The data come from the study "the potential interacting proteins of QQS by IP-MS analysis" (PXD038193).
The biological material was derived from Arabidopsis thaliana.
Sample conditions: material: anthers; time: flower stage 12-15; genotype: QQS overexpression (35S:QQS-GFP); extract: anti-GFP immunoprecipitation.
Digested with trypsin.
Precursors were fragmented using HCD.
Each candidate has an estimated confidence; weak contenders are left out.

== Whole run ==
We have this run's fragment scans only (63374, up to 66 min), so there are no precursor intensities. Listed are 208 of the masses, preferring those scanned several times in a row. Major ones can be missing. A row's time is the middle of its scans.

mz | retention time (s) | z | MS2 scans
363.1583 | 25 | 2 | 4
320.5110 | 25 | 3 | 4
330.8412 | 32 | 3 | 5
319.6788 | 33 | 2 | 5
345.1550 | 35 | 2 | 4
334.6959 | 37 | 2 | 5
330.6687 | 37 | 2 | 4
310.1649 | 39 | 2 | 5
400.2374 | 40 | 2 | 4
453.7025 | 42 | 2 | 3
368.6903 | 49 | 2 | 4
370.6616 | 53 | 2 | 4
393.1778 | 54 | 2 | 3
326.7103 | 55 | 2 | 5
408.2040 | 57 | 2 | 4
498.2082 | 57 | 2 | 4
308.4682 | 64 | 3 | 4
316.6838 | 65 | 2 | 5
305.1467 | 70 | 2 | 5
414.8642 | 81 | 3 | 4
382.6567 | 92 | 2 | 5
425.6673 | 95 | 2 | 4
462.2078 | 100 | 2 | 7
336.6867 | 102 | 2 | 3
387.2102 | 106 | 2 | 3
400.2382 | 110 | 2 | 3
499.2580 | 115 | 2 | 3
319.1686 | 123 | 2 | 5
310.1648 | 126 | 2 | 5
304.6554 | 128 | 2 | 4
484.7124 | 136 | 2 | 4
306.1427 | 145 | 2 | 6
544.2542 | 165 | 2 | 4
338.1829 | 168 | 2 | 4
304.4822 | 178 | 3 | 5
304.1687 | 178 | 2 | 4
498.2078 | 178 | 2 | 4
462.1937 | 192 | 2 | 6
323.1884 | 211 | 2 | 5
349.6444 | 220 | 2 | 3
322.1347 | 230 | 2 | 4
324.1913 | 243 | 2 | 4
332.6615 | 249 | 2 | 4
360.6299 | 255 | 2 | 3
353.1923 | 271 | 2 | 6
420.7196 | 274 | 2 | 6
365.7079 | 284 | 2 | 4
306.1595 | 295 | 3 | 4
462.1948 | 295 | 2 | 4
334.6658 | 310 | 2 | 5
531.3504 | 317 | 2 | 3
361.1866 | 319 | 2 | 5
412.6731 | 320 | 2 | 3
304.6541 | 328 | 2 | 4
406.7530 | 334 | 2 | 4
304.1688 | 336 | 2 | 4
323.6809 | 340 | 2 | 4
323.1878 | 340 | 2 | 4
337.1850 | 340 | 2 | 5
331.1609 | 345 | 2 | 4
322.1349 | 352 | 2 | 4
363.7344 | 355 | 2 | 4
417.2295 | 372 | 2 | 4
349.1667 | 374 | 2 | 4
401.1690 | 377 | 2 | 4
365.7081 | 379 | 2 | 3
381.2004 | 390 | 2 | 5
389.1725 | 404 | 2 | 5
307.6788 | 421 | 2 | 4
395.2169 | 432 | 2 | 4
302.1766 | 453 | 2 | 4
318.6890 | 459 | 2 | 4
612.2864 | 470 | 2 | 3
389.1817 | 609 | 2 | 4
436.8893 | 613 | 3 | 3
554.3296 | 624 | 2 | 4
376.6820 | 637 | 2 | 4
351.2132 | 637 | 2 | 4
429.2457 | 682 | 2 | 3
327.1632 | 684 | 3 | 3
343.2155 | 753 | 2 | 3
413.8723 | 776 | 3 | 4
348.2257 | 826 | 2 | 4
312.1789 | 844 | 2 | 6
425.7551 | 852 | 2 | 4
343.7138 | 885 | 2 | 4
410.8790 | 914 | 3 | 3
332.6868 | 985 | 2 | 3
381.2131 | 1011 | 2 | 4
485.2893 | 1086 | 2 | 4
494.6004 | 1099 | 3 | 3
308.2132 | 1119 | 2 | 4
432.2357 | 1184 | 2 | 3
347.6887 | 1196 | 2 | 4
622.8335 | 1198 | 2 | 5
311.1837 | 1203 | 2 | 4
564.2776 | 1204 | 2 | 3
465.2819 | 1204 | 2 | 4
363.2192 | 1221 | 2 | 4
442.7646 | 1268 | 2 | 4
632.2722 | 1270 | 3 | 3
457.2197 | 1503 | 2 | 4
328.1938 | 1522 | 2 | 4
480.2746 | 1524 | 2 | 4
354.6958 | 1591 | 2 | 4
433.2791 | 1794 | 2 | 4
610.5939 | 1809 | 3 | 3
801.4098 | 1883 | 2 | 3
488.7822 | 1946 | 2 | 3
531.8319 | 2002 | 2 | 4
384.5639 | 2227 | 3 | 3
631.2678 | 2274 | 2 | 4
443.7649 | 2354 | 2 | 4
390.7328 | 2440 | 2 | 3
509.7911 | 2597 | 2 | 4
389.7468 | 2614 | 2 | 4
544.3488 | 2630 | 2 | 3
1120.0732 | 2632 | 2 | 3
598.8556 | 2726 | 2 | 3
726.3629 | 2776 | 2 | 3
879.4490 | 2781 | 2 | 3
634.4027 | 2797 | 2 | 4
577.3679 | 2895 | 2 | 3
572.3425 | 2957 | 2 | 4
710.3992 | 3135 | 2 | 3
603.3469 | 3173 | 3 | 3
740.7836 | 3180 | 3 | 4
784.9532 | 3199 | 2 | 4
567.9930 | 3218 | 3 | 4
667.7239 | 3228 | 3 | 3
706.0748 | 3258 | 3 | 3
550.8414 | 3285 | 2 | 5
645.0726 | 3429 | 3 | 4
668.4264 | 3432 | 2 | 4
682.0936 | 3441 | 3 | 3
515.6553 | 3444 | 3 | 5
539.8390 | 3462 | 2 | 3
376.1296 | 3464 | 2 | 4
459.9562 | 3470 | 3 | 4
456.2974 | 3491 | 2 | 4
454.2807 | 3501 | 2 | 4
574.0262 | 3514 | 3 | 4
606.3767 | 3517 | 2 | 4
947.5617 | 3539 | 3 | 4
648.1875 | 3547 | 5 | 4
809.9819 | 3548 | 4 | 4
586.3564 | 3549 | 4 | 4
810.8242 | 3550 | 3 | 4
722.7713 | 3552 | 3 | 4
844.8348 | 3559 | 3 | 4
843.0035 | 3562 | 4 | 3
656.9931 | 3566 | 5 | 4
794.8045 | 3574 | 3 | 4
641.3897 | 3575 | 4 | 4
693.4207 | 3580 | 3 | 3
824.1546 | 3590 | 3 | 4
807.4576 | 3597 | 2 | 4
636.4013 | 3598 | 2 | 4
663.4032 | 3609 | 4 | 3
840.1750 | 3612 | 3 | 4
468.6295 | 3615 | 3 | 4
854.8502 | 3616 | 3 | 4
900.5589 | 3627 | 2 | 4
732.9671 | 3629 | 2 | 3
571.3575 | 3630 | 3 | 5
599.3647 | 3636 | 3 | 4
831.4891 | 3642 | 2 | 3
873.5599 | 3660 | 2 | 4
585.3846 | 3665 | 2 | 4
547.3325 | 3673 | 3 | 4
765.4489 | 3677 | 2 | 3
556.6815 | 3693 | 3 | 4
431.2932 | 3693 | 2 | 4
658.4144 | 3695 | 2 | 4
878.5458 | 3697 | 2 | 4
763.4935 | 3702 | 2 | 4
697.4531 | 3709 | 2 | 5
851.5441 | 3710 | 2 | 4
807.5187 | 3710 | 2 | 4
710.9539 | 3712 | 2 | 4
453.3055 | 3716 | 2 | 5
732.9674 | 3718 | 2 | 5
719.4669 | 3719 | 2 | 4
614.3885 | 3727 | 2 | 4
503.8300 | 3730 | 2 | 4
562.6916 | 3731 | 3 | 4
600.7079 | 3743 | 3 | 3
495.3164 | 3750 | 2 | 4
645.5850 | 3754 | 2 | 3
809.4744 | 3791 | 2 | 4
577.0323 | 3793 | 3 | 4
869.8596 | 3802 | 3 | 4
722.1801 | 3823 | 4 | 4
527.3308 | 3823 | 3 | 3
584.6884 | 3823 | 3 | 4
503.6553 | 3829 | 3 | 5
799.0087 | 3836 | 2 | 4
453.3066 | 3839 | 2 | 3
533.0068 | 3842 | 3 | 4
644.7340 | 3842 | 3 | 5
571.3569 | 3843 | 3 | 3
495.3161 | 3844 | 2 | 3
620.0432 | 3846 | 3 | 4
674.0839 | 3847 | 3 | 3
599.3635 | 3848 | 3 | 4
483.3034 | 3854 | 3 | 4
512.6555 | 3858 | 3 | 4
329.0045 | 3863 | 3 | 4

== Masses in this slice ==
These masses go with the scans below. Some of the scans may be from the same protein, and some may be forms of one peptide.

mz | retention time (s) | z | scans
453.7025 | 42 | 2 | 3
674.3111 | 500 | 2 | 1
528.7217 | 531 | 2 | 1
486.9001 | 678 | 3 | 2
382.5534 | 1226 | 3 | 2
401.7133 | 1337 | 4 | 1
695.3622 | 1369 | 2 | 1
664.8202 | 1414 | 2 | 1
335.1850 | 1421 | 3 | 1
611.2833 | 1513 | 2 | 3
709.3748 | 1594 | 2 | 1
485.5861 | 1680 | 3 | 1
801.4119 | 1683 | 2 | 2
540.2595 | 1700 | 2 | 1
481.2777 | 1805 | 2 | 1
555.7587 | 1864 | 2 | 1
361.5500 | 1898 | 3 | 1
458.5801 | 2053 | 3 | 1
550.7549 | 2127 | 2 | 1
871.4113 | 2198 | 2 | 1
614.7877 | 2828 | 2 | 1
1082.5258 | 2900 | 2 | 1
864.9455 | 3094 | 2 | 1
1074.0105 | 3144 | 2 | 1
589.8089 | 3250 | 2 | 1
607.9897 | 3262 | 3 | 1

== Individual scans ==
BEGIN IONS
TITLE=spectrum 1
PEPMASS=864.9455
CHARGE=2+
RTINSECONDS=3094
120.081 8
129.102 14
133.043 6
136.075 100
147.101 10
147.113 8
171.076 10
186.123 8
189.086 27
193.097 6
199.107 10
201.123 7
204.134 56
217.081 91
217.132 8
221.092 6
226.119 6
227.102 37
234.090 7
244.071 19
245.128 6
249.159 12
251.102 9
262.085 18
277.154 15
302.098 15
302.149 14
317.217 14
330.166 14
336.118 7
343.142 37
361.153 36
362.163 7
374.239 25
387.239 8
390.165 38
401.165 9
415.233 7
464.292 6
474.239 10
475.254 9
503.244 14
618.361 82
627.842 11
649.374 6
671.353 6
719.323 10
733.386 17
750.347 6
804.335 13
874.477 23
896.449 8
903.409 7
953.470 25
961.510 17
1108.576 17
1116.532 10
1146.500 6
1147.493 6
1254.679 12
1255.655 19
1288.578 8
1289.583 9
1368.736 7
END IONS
Peaks accounted for:
y1 147.11
y2 204.13
y3 317.22
y4 464.29
y6 649.37
y8 874.48
y9 961.51
y10 1108.58
y11 1255.66
y12 1368.74
b2 262.09
b3 361.15
b4 474.24
y1-H2O 129.10
y2-H2O 186.12
b2-H2O 244.07
b3-H2O 343.14
a1 133.04
a2 234.09
int. PQGQFL 671.35
Imm-F 120.08
What it could be:
* C[Carbamidomethyl]TVLFFSPQGQFLGK (prob. 0.99)

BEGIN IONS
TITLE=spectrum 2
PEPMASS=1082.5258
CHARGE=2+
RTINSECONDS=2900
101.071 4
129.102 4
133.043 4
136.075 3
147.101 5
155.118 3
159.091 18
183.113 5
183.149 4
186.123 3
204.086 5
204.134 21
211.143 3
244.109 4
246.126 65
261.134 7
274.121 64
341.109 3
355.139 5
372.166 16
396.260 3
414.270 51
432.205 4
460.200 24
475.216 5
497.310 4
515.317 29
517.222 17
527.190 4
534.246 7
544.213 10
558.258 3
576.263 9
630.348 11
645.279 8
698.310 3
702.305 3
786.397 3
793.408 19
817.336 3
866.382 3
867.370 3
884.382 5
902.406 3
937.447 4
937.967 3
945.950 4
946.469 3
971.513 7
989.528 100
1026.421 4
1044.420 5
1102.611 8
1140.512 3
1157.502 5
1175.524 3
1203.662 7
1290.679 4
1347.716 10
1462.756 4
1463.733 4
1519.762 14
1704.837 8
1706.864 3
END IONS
Peaks accounted for:
y2 204.13
y4 414.27
y5 515.32
y6 630.35
y7 793.41
y9 989.53
y10 1102.61
y11 1203.66
y12 1290.68
y13 1347.72
y14 1462.76
y15 1519.76
y17 1704.84
b2 274.12
b3 460.20
b4 517.22
b5 645.28
b6 702.31
b7 817.34
b11 1175.52
y1-H2O 129.10
y2-H2O 186.12
y4-H2O 396.26
y5-H2O 497.31
y9-H2O 971.51
y18-NH3(2+) 937.45
b10-H2O 1044.42
b11-H2O 1157.50
a1 133.04
a2 246.13
a3 432.21
int. IP-CO 183.15
int. IP 211.14
int. WG 244.11
int. WGQ 372.17
int. PVYD 475.22
int. PVYDT 576.26
Imm-Q 101.07
Imm-Y 136.08
Imm-W 159.09
What it could be:
* C[Carbamidomethyl]IWGQGDGSTIPVYDTPIGK (prob. 0.99)

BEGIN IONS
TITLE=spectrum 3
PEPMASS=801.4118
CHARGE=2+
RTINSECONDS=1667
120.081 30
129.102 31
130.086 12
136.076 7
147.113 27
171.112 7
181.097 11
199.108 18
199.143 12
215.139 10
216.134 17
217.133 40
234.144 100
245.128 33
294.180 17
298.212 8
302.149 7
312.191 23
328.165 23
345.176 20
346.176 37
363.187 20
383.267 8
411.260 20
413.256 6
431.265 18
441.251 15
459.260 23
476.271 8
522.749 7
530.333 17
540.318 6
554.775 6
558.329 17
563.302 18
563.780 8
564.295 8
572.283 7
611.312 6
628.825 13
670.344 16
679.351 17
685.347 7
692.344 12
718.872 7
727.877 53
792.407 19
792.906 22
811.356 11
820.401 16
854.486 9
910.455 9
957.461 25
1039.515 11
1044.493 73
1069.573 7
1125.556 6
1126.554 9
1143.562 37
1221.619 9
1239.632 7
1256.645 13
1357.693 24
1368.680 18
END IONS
Peaks accounted for:
y1 147.11
y2 234.14
y3 363.19
y4 476.27
y5 563.30
y6 692.34
y7 820.40
y8 957.46
y9 1044.49
y9(2+) 522.75
y10 1143.56
y10(2+) 572.28
y11 1256.65
y11(2+) 628.83
y12 1357.69
y12(2+) 679.35
y13(2+) 727.88
b2 245.13
b3 346.18
b4 459.26
b5 558.33
b9 1039.52
b10 1126.55
b10(2+) 563.78
b11 1239.63
b12 1368.68
y1-H2O 129.10
y1-NH3 130.09
y2-H2O 216.13
y3-H2O 345.18
y10-H2O 1125.56
y12-H2O(2+) 670.34
y13-H2O(2+) 718.87
b3-H2O 328.17
b4-H2O 441.25
b5-H2O 540.32
b10-H2O(2+) 554.78
b11-H2O 1221.62
b11-H2O(2+) 611.31
a2 217.13
a4 431.27
a5 530.33
p-H2O(2+) 792.41
int. PT-CO 171.11
int. PT-H2O 181.10
int. PT 199.11
int. TL 215.14
int. PTL-H2O 294.18
int. PTL 312.19
int. PTLV 411.26
Imm-F 120.08
p-H2O(2+) isotope 792.91
What it could be:
* FPTLVSHQESLESK (prob. 0.99)

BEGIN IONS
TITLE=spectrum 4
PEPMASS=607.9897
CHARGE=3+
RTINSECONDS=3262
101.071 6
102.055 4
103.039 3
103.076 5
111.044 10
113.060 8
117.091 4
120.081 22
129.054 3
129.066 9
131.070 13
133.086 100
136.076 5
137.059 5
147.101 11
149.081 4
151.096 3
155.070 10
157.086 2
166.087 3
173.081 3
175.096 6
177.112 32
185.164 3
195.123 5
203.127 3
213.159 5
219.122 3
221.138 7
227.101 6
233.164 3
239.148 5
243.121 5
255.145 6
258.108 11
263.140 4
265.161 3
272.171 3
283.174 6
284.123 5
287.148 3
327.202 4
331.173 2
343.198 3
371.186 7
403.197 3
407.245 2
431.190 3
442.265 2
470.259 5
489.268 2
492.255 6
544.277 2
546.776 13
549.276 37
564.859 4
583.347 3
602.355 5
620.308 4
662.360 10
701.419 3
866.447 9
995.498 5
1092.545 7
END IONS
Peaks accounted for:
y2 272.17
y4 492.26
y5 549.28
y6 662.36
y8 866.45
y9 995.50
y10 1092.55
y10(2+) 546.78
y11(2+) 620.31
b2 129.07
b3 258.11
b5 470.26
b6 583.35
y2-NH3 255.15
a2 101.07
a5 442.27
int. PEG 284.12
int. FPEG 431.19
int. PEGFI 544.28
Imm-E 102.06
Imm-F 120.08
Imm-Y 136.08
What it could be:
* GAELVLFPEGFIGGYPR (prob. 0.99)

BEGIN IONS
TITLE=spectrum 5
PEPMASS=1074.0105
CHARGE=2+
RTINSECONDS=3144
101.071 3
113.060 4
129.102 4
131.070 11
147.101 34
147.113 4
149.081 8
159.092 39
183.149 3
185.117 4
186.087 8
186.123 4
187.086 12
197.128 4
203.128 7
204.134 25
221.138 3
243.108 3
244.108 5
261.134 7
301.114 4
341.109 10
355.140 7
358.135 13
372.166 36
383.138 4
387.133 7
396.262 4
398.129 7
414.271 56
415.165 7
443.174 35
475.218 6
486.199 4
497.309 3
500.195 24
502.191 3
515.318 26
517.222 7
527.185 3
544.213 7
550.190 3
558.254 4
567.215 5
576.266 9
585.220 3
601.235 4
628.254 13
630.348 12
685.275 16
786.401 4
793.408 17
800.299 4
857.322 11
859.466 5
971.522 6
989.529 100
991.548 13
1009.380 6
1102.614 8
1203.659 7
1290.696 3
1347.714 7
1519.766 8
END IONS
Relative to scan 2, this peptide measures about 17.03 Da lighter. Recurring here: scan 2's y6, y7, y9, y10, y11, y12, y13 and y15. Shifted by that mass: scan 2's b3 to 443.17, b4 to 500.20, b5 to 628.25, b6 to 685.28, b7 to 800.30.
Peaks accounted for:
y1 147.11
y2 204.13
y4 414.27
y5 515.32
y6 630.35
y7 793.41
y9 989.53
y10 1102.61
y11 1203.66
y12 1290.70
y13 1347.71
y15 1519.77
b3 443.17
b4 500.20
b5 628.25
b6 685.28
b7 800.30
b8 857.32
y1-H2O 129.10
y2-H2O 186.12
y4-H2O 396.26
y5-H2O 497.31
y9-H2O 971.52
int. GQ 186.09
int. PV 197.13
int. GQG 243.11
int. WG 244.11
int. QGD 301.11
int. GQGD 358.14
int. WGQ 372.17
int. PVYD 475.22
int. PVYDT 576.27
Imm-Q 101.07
Imm-W 159.09
What it could be:
* C[Pyro-carbamidomethyl]IWGQGDGSTIPVYDTPIGK (prob. 0.70)
* other (prob. 0.30)

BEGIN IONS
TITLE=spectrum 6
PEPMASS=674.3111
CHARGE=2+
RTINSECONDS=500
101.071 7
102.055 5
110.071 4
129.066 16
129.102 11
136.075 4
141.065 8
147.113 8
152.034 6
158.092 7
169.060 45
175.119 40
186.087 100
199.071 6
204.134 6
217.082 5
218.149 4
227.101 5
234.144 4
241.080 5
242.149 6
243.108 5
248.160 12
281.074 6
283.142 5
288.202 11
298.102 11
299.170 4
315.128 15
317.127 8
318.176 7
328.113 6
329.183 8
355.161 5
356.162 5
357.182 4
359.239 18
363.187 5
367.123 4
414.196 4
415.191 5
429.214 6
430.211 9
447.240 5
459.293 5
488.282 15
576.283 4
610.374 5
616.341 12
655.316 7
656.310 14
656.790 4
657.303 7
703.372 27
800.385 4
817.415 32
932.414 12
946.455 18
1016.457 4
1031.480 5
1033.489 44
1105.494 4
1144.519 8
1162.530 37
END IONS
Peaks accounted for:
y1 175.12
y2 288.20
y3 359.24
y4 488.28
y5 616.34
y6 703.37
y7 817.42
y8 946.46
y9 1033.49
y10 1162.53
b2 186.09
b3 315.13
y7-NH3 800.39
y9-NH3 1016.46
y10-H2O 1144.52
b2-NH3 169.06
b3-NH3 298.10
a2 158.09
int. ES-H2O 199.07
int. ES 217.08
Imm-Q 101.07
Imm-E 102.06
What it could be:
* GQESENSQEAIR (prob. 0.99)

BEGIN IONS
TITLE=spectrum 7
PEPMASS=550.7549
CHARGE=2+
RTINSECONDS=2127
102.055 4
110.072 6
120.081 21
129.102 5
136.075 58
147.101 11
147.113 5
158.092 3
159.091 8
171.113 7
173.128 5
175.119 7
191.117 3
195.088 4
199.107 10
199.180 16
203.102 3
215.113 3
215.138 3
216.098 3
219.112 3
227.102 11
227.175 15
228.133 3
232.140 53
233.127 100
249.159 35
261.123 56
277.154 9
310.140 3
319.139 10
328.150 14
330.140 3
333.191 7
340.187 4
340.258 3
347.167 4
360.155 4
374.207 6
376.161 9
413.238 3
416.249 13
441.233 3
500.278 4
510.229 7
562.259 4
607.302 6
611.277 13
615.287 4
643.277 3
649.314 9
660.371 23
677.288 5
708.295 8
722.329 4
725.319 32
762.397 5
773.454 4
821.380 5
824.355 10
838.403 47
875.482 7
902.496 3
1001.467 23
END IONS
Peaks accounted for:
y2 319.14
y3 376.16
y5 562.26
y6 677.29
y7 824.36
b2 277.15
y6-H2O(2+) 330.14
a2 249.16
Imm-H 110.07
Imm-F 120.08
Imm-Y 136.08
What it could be:
* LYFDSVGHY (prob. 0.70)
* other (prob. 0.30)

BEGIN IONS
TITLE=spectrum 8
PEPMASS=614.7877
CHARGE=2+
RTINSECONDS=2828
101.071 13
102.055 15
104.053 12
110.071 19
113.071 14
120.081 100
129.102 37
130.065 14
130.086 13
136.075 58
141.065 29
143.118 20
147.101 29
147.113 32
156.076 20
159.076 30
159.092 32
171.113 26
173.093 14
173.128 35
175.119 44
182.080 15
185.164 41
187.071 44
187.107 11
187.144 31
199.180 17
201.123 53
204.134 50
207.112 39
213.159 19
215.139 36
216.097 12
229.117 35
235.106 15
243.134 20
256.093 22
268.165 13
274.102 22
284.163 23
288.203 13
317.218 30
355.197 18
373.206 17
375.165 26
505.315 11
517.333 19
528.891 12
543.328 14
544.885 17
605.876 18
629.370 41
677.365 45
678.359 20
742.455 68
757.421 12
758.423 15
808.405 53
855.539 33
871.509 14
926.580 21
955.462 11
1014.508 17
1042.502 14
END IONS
Peaks accounted for:
y1 147.11
y2 204.13
y3 317.22
y5 517.33
y6 677.37
y7 808.41
y8 955.46
y9 1042.50
b2 187.07
b3 274.10
y1-H2O 129.10
y1-NH3 130.09
y2-NH3 187.11
b3-H2O 256.09
a2 159.08
Imm-M 104.05
Imm-F 120.08
What it could be:
* ADSFMC[Carbamidomethyl]SLLGK (prob. 0.99)
Likely interfering peptide: LSTAILNQVIR [z=2] - y1 175.12, b2 201.12, y2 288.20, b4 373.21, y5 629.37, y6 742.46, y7 855.54, y8 926.58

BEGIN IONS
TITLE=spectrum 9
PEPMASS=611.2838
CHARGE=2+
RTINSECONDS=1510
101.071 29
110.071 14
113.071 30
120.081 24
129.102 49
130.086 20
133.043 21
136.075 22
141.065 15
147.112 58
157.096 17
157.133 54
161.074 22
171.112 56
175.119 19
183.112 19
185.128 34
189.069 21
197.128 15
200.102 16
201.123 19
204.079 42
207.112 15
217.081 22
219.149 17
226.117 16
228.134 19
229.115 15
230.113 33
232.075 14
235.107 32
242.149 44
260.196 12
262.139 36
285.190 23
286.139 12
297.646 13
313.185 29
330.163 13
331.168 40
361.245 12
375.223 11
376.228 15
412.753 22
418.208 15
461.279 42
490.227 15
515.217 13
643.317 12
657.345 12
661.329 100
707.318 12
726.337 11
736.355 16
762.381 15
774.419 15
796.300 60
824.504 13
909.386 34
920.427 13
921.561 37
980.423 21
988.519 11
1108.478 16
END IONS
Peaks accounted for:
y1 175.12
y3 418.21
y5 796.30
y6 909.39
y7 980.42
y9 1108.48
b2 171.11
b3 242.15
b4 313.19
a4 285.19
Imm-C(cam) 133.04
What it could be:
* LGAAIC[Carbamidomethyl]W[Dioxidation]ENR (prob. 0.80)
* IGAAIC[Carbamidomethyl]W[Dioxidation]ENR (prob. 0.10)

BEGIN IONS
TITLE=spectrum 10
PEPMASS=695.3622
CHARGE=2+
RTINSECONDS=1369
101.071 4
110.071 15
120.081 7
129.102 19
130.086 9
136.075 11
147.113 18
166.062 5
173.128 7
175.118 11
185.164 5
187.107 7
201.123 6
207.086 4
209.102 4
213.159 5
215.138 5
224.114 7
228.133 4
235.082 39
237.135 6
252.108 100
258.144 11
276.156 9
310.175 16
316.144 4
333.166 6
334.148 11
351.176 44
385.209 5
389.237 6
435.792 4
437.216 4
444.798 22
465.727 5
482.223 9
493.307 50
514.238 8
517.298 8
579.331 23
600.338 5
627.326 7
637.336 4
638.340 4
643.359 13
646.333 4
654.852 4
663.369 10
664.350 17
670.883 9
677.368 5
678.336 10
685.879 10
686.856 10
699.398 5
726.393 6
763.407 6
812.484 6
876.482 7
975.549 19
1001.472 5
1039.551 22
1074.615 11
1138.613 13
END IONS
Peaks accounted for:
y1 147.11
y2 276.16
y3 389.24
y5 517.30
y7 763.41
y8 876.48
y9 1039.55
y10 1138.61
y11(2+) 638.34
b2 252.11
b3 351.18
b4 514.24
b5 627.33
b6 726.39
b7(2+) 437.22
b8(2+) 465.73
b9 1001.47
y1-H2O 129.10
y1-NH3 130.09
y2-H2O 258.14
y7-CH4SO 699.40
y8-CH4SO 812.48
y9-CH4SO 975.55
y10-CH4SO 1074.62
b2-NH3 235.08
b3-H2O 333.17
b3-NH3 334.15
a2 224.11
p-NH3(2+) 686.86
int. LV-CO 185.16
int. LV 213.16
int. HV 237.14
Imm-H 110.07
Imm-Y 136.08
What it could be:
* NHVYLVM[Oxidation]GAIEK (prob. 0.99)

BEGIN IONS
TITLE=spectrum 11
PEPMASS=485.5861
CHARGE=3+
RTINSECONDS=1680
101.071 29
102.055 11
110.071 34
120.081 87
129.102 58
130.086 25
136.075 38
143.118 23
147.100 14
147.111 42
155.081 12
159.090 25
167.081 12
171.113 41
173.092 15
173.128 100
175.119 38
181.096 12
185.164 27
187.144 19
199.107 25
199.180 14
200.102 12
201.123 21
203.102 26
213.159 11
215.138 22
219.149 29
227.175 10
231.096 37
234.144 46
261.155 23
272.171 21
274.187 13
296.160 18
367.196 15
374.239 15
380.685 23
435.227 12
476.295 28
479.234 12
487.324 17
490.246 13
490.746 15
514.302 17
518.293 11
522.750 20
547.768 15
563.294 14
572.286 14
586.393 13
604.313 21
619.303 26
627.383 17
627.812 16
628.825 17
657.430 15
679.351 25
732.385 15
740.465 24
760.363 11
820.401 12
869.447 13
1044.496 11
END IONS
Relative to scan 3, the neutral mass is about 147.07 Da lighter. Recurring here: scan 3's y1, y2, y7, y9, y9(2+), y10(2+), y11(2+) and y12(2+). Moved by the same mass, divided by the ion's charge: that scan's b3 to 199.11 (b2 here), b10(2+) to 490.25 (b9(2+) here).
Peaks accounted for:
y1 147.11
y2 234.14
y7 820.40
y8(2+) 479.23
y9 1044.50
y9(2+) 522.75
y10(2+) 572.29
y11(2+) 628.83
y12(2+) 679.35
b2 199.11
b9(2+) 490.25
y1-H2O 129.10
y1-NH3 130.09
y3-H2O(2+) 173.09
b2-H2O 181.10
a2 171.11
Imm-Q 101.07
Imm-E 102.06
Imm-H 110.07
b9(2+) isotope 490.75
What it could be:
* PTLVSHQESLESK (prob. 0.99)

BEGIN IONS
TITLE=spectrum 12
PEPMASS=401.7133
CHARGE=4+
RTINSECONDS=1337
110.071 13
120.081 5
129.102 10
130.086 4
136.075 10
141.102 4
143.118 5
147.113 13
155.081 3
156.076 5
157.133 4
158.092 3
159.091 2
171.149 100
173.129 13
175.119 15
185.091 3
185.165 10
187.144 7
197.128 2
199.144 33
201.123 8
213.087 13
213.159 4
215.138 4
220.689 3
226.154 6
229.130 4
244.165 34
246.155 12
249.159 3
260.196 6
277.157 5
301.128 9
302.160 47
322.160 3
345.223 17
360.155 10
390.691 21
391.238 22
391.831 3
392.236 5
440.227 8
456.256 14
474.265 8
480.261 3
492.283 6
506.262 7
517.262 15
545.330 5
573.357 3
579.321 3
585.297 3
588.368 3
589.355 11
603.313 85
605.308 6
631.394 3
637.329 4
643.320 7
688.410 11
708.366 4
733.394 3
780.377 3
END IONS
Peaks accounted for:
y1 175.12
y2 246.16
y3 345.22
y4 474.27
b2 301.13
b6 643.32
b6(2+) 322.16
b7 780.38
b7(2+) 390.69
b8(2+) 440.23
b10(2+) 517.26
y1-NH3 158.09
y2-NH3 229.13
y4-H2O 456.26
y5-H2O(2+) 277.16
y7-NH3 708.37
Imm-H 110.07
Imm-Y 136.08
What it could be:
* YHASAIHVPGPEVAR (prob. 0.99)

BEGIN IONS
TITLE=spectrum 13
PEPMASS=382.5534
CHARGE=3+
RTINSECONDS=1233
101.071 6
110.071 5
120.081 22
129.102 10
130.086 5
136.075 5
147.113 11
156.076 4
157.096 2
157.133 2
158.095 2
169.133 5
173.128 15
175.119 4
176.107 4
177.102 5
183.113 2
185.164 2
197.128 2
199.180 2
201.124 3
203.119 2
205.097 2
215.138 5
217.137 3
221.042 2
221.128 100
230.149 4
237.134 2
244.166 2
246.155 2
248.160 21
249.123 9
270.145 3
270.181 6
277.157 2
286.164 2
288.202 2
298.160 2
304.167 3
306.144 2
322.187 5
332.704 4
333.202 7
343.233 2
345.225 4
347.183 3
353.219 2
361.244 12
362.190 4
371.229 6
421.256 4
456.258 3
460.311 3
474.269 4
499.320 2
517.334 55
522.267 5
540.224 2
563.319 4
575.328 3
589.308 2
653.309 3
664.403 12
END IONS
Relative to scan 12, this peptide measures about 458.19 Da lighter. The peaks in common include that scan's y1, y2, y3 and y4. Moved by the same mass: that scan's b7 to 322.19 (b3 here).
Peaks accounted for:
y1 175.12
y2 246.16
y3 345.23
y4 474.27
y5(2+) 286.16
b3 322.19
b4 421.26
b6 575.33
y1-NH3 158.10
y4-H2O 456.26
y5-H2O(2+) 277.16
a2 157.13
Imm-H 110.07
What it could be:
* AIHVPGPEVAR (prob. 0.90)

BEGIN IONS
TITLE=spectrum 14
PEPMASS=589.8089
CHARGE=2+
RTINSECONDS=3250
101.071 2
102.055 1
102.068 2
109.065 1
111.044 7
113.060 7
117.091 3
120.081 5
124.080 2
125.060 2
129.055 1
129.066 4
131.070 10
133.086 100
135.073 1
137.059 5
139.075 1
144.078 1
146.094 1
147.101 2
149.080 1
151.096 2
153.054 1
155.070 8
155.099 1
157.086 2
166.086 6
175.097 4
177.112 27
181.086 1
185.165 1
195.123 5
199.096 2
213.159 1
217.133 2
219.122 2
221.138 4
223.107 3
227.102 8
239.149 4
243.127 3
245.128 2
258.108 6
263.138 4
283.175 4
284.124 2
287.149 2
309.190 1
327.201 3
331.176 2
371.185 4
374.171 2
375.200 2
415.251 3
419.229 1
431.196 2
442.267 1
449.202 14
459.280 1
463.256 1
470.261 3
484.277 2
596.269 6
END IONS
Relative to scan 4, this peptide measures about 643.34 Da lighter. Shared peaks include that scan's b2, b3 and b5. Shifted by that mass: that scan's y8 to 223.11 (y2 here), y10 to 449.20 (y4 here).
Peaks accounted for:
y1 166.09
y2 223.11
y4 449.20
y5 596.27
b2 129.07
b3 258.11
b5 470.26
y4-H2O 431.20
a2 101.07
a5 442.27
Imm-E 102.06
Imm-F 120.08
What it could be:
* GAELVLFPEGF (prob. 0.99)

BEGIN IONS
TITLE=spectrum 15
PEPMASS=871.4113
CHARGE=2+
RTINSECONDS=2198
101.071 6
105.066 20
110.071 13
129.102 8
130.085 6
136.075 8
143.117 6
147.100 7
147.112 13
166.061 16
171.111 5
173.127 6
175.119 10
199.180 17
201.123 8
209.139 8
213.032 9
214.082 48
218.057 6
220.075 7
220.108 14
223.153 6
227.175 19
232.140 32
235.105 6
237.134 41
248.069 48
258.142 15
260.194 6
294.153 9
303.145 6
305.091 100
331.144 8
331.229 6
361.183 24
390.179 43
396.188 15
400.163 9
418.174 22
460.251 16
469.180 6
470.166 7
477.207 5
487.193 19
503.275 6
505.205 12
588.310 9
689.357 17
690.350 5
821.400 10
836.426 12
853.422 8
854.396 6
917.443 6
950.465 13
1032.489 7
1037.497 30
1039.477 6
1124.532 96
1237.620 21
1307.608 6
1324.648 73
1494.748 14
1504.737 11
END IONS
Peaks accounted for:
y1 175.12
y2 232.14
y3 361.18
y4 460.25
y5 588.31
y6 689.36
y7 836.43
y8 950.47
y9 1037.50
y10 1124.53
y11 1237.62
y12 1324.65
y14 1494.75
b2 248.07
b3 305.09
b4 418.17
b5 505.21
y12-NH3 1307.61
b4-H2O 400.16
b5-H2O 487.19
a2 220.08
a4 390.18
int. GI-CO 143.12
int. GI 171.11
int. IS-CO 173.13
int. IS 201.12
int. C[Carbamidomethyl]G 218.06
int. C[Carbamidomethyl]GI 331.14
Imm-Q 101.07
What it could be:
* SC[Carbamidomethyl]GISISSNFTQVEGR (prob. 0.99)

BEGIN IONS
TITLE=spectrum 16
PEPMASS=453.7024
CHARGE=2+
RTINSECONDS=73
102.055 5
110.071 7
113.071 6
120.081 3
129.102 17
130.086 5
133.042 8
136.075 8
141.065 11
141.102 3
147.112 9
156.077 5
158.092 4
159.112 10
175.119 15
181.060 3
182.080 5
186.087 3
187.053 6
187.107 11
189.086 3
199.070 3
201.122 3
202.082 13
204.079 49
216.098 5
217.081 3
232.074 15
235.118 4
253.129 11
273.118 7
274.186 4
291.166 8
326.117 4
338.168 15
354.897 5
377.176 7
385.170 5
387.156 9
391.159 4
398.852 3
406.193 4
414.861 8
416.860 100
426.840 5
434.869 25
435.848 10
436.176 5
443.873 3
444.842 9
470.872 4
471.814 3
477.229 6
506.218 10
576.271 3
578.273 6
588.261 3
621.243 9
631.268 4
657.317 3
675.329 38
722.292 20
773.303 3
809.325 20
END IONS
Peaks accounted for:
y1 147.11
y3 291.17
y4 406.19
y5 477.23
y6 578.27
y7 675.33
y7(2+) 338.17
b2 232.07
y1-H2O 129.10
y1-NH3 130.09
y7-H2O 657.32
a1 133.04
a2 204.08
int. PTAD 385.17
What it could be:
* C[Carbamidomethyl]APTADGSK (prob. 0.99)

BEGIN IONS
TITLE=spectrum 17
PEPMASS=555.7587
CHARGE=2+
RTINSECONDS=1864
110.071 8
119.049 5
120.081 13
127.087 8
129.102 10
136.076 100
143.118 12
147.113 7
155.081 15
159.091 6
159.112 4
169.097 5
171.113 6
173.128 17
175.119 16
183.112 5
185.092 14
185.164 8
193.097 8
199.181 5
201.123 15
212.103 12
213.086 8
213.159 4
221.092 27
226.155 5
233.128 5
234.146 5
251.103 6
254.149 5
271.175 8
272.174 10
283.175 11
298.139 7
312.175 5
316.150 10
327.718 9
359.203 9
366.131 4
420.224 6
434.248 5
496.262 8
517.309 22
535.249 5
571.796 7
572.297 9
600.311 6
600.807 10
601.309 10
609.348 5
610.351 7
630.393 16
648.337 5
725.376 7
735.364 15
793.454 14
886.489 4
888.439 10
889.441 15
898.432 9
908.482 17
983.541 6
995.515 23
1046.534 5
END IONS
Peaks accounted for:
y1 147.11
y2 234.15
y3 420.22
y4 535.25
y5 648.34
y6 735.36
y7 898.43
b2 213.09
y1-H2O 129.10
a2 185.09
int. SID-H2O 298.14
int. SID 316.15
Imm-Y 136.08
Imm-W 159.09
What it could be:
* DPYSIDWSK (prob. 0.99)

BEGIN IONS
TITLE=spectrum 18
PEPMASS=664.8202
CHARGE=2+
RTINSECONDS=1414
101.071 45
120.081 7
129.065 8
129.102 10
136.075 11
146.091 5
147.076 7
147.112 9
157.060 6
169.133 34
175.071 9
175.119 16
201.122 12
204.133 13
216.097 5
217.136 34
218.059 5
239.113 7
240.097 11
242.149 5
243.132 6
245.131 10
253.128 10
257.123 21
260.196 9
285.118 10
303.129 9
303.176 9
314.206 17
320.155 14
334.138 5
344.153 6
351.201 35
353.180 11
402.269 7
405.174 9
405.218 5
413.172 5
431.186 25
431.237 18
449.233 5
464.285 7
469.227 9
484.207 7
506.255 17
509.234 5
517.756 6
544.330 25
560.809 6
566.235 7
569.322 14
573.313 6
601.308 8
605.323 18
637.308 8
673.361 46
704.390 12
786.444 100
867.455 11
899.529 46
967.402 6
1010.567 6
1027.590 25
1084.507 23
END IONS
Peaks accounted for:
y1 147.11
y5 449.23
y6 506.26
y7 605.32
y8 704.39
y9 867.46
y11 1084.51
b2 245.13
y1-H2O 129.10
a2 217.14
Imm-Y 136.08
What it could be:
* LMGC[Carbamidomethyl]YVVGSAGSK (prob. 0.99)
Likely interfering peptide: SSQQILEIQQR [z=2] - b2 175.07, y1 175.12, b3 303.13, y2 303.18, b4 431.19, y3 431.24, y5 673.36, y6 786.44, y7 899.53, y8 1027.59

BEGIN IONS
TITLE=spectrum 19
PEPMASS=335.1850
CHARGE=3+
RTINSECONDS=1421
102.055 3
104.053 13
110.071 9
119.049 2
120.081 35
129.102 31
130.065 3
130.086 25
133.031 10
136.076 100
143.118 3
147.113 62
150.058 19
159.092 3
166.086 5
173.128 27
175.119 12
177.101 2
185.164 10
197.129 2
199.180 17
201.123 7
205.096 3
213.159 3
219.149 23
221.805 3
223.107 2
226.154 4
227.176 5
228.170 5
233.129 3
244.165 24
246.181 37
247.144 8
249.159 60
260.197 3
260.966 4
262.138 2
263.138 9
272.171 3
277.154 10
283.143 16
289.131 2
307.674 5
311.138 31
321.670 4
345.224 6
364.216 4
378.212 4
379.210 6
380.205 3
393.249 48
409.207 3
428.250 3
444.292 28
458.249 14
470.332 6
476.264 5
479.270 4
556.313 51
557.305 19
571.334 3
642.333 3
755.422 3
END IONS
Peaks accounted for: no ion series assigned
What it could be: not identified

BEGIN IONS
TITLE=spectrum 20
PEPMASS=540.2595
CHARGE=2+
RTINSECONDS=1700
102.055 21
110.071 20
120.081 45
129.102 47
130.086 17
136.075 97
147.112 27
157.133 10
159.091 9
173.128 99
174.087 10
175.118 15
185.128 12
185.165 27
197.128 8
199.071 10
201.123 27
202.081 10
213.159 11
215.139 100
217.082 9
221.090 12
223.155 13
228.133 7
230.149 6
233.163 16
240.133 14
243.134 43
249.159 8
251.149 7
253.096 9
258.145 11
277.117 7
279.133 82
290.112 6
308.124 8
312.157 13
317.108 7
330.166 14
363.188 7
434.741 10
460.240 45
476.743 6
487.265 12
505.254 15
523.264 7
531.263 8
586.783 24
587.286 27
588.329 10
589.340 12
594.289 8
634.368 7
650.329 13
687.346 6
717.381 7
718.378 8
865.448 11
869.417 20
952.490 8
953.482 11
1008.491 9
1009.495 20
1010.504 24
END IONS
Peaks accounted for:
y1 147.11
y4 487.27
y5 650.33
b2 202.08
b3 317.11
y1-H2O 129.10
y1-NH3 130.09
a2 174.09
Imm-Y 136.08
Imm-W 159.09
What it could be:
* NSDLYGPWK (prob. 0.99)

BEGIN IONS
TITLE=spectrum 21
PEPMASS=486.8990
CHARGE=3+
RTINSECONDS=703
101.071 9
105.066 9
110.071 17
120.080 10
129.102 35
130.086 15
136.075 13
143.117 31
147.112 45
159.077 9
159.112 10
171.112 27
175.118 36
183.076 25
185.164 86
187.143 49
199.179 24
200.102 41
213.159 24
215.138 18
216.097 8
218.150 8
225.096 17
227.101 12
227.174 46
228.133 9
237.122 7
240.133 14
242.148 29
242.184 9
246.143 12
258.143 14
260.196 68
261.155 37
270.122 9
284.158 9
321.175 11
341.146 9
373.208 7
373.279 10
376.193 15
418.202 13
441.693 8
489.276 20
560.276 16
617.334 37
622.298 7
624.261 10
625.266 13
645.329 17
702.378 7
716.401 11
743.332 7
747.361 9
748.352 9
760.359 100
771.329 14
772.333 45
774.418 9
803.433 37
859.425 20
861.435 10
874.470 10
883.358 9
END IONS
Peaks accounted for:
y1 175.12
y6 702.38
y11(2+) 622.30
b2 216.10
b6-NH3 625.27
Imm-Q 101.07
Imm-H 110.07
What it could be:
* SQTTSHDALDVER (prob. 0.55)
* other (prob. 0.45)
Likely interfering peptide: IVDNIQDR [z=2] - b2 213.16, y3 418.20, y5 645.33, y6 760.36, y7 859.43

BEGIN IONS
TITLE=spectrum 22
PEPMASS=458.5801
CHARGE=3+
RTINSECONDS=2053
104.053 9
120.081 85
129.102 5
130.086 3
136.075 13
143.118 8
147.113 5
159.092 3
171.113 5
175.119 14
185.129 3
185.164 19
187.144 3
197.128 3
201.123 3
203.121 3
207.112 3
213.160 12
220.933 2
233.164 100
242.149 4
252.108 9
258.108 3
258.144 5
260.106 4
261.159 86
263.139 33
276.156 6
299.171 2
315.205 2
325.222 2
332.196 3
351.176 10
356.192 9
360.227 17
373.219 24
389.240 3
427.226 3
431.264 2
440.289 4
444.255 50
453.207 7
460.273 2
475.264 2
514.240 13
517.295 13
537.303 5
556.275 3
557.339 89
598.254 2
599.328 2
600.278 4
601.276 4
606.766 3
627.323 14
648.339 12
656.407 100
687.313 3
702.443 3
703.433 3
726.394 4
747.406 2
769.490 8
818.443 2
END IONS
Compared with scan 10, this peptide measures about 15.99 Da lighter. The peaks in common include scan 10's b3, b4, b5, b6, y1, y2, y3 and y5. Moved by the same mass: scan 10's y7 to 747.41.
Peaks accounted for:
y1 147.11
y2 276.16
y3 389.24
y4 460.27
y5 517.30
y6 648.34
y7 747.41
b2 252.11
b3 351.18
b4 514.24
b5 627.32
b6 726.39
y1-H2O 129.10
y1-NH3 130.09
y2-H2O 258.14
a5 599.33
Imm-M 104.05
Imm-Y 136.08
What it could be:
* NHVYLVMGAIEK (prob. 0.90)
Likely interfering peptide: KPVPDFSFYDR [z=3] - y1 175.12, b3 325.22, y3 453.21, b5 537.30, y4 600.28, y5 687.31

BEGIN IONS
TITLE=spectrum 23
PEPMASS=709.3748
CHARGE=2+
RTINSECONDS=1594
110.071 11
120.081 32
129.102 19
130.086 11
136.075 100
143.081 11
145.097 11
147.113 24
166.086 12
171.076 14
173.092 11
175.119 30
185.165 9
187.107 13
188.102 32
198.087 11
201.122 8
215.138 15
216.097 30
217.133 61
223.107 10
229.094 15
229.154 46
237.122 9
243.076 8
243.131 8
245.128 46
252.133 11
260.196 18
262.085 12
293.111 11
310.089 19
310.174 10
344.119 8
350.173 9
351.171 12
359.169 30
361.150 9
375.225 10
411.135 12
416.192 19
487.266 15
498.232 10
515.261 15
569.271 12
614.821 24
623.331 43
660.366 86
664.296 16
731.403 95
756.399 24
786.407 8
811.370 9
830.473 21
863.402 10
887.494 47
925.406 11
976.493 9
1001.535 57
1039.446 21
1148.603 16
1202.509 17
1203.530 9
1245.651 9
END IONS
Peaks accounted for:
y1 175.12
y6 660.37
y7 731.40
y8 830.47
y9 887.49
y10 1001.54
y11 1148.60
y12 1245.65
y12(2+) 623.33
b2 173.09
y12-NH3(2+) 614.82
b3-H2O 252.13
a2 145.10
int. PFN 359.17
int. PFNG 416.19
int. PFNGV 515.26
Imm-F 120.08
What it could be:
* ATPFNGVAPSTTVR (prob. 0.99)

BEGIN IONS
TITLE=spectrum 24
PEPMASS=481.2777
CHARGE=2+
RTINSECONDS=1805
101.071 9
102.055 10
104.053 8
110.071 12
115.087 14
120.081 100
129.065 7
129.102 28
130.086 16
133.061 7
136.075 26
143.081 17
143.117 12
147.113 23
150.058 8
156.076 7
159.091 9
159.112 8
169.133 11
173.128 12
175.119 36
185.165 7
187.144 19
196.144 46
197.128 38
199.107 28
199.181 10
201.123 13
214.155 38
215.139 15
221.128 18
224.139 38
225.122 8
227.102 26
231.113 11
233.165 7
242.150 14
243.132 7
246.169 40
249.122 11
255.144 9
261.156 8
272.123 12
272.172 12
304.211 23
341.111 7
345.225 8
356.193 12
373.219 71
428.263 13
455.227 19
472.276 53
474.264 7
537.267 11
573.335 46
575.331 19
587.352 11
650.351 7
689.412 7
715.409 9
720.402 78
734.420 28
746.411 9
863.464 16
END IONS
Peaks accounted for:
y4 474.26
y5 573.34
y6 720.40
b2 242.15
b5 587.35
b2-H2O 224.14
b2-NH3 225.12
a1 101.07
a2 214.16
p-H2O(2+) 472.28
Imm-E 102.06
Imm-F 120.08
What it could be:
* QLFVVARE (prob. 0.95)

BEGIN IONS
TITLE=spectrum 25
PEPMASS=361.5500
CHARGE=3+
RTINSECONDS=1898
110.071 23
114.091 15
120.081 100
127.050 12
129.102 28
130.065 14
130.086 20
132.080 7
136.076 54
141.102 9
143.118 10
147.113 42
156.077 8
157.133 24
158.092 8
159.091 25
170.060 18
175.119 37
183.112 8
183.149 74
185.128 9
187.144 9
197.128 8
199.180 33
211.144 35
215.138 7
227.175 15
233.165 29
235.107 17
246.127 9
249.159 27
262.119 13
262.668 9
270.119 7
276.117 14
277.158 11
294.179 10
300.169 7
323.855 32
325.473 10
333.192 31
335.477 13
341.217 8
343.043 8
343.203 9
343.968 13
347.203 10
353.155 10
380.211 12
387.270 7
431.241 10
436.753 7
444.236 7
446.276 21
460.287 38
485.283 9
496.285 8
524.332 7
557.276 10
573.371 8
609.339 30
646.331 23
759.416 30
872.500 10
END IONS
Peaks accounted for:
y1 147.11
y2 294.18
y3 431.24
y5 646.33
y6 759.42
y6(2+) 380.21
y7 872.50
y7(2+) 436.75
y8(2+) 485.28
y8(3+) 323.86
b2 211.14
y1-H2O 129.10
y1-NH3 130.09
y2-NH3 277.16
a2 183.15
int. TNH 353.16
Imm-H 110.07
Imm-F 120.08
What it could be:
* IPLLTNHFK (prob. 0.99)

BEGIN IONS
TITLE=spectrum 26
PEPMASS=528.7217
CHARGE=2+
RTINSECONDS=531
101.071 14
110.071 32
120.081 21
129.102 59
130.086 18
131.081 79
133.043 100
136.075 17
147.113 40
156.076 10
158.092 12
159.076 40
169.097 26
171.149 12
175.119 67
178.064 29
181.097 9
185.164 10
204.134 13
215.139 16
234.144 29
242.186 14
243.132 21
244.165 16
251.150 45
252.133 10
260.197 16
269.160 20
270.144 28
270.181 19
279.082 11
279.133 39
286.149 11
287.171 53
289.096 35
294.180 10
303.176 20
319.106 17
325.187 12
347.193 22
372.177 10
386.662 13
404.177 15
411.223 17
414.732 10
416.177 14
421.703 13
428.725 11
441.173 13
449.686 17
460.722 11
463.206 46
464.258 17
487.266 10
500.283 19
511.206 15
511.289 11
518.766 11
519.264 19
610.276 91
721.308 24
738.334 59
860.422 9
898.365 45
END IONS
Peaks accounted for:
y1 175.12
y2 303.18
y3 463.21
y4 610.28
y5 738.33
y6 898.37
y6(2+) 449.69
b2 159.08
b3 319.11
y1-NH3 158.09
y2-NH3 286.15
y5-NH3 721.31
y6-NH3(2+) 441.17
a2 131.08
Imm-Q 101.07
Imm-F 120.08
Imm-C(cam) 133.04
What it could be:
* SAC[Carbamidomethyl]QFC[Carbamidomethyl]QR (prob. 0.99)

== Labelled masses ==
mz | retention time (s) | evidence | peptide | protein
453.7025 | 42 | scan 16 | C[Carbamidomethyl]APTADGSK | NIT1 (or a close relative)
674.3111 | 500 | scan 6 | GQESENSQEAIR | AGO4
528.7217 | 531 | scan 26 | SAC[Carbamidomethyl]QFC[Carbamidomethyl]QR | NIT1
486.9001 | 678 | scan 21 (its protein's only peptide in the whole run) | SQTTSHDALDVER (uncertain) | SCD2, if the peptide is right (rests on one peptide)
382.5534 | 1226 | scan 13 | AIHVPGPEVAR | NIT1
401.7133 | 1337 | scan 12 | YHASAIHVPGPEVAR | NIT1
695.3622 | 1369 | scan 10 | NHVYLVM[Oxidation]GAIEK | NIT1
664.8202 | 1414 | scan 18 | LMGC[Carbamidomethyl]YVVGSAGSK | Allyl alcohol dehydrogenase, putative (Q9C677)
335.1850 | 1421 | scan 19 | no label | -
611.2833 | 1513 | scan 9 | LGAAIC[Carbamidomethyl]W[Dioxidation]ENR (I or L uncertain) | NIT1 (or a close relative)
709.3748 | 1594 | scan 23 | ATPFNGVAPSTTVR | NIT1
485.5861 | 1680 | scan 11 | PTLVSHQESLESK | RPL10AA (or a close relative)
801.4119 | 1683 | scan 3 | FPTLVSHQESLESK | RPL10AA (or a close relative)
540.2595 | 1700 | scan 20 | NSDLYGPWK | AGO4
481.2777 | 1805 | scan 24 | QLFVVARE | Allyl alcohol dehydrogenase, putative (Q9C677)
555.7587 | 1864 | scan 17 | DPYSIDWSK | AGO4
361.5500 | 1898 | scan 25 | IPLLTNHFK | AGO4
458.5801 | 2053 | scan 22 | NHVYLVMGAIEK | NIT1
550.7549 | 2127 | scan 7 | LYFDSVGHY (uncertain) | NIT1 (or a close relative), if the peptide is right
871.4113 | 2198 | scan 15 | SC[Carbamidomethyl]GISISSNFTQVEGR | AGO4
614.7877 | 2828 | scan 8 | ADSFMC[Carbamidomethyl]SLLGK | At1g64390
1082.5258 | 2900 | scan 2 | C[Carbamidomethyl]IWGQGDGSTIPVYDTPIGK | NIT1 (or a close relative)
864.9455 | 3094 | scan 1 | C[Carbamidomethyl]TVLFFSPQGQFLGK | NIT1
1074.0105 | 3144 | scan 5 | C[Pyro-carbamidomethyl]IWGQGDGSTIPVYDTPIGK (uncertain) | NIT1 (or a close relative), if the peptide is right
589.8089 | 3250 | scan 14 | GAELVLFPEGF | NIT1
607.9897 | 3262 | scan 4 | GAELVLFPEGFIGGYPR | NIT1

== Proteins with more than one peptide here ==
- Scans 1, 2, 4, 9, 10, 12, 13, 14, 16, 22, 23 and 26: 11 peptides of Nitrilase 1 (NIT1, P32961). These scans cover residues 13-26, 57-73, 95-109, 117-128, 135-149, 161-190, 207-215 and 234-241 of its 346 residues. 3 of the peptides could also come from a close relative. Scans 5 and 7 may belong here too.
- Scans 3 and 11: 2 peptides of Large ribosomal subunit protein uL1z (RPL10AA, Q8VZB9). These scans cover residues 133-146 of its 216 residues. Each could also come from a close relative.
- Scans 6, 15, 17, 20 and 25: 5 peptides of Protein argonaute 4 (AGO4, Q9ZVD5). These scans cover residues 69-77, 211-222, 305-313, 456-471 and 587-595 of its 924 residues.
- Scans 18 and 24: 2 peptides of Allyl alcohol dehydrogenase, putative (At1g26320, Q9C677). These scans cover residues 184-196 and 344-351 of its 351 residues.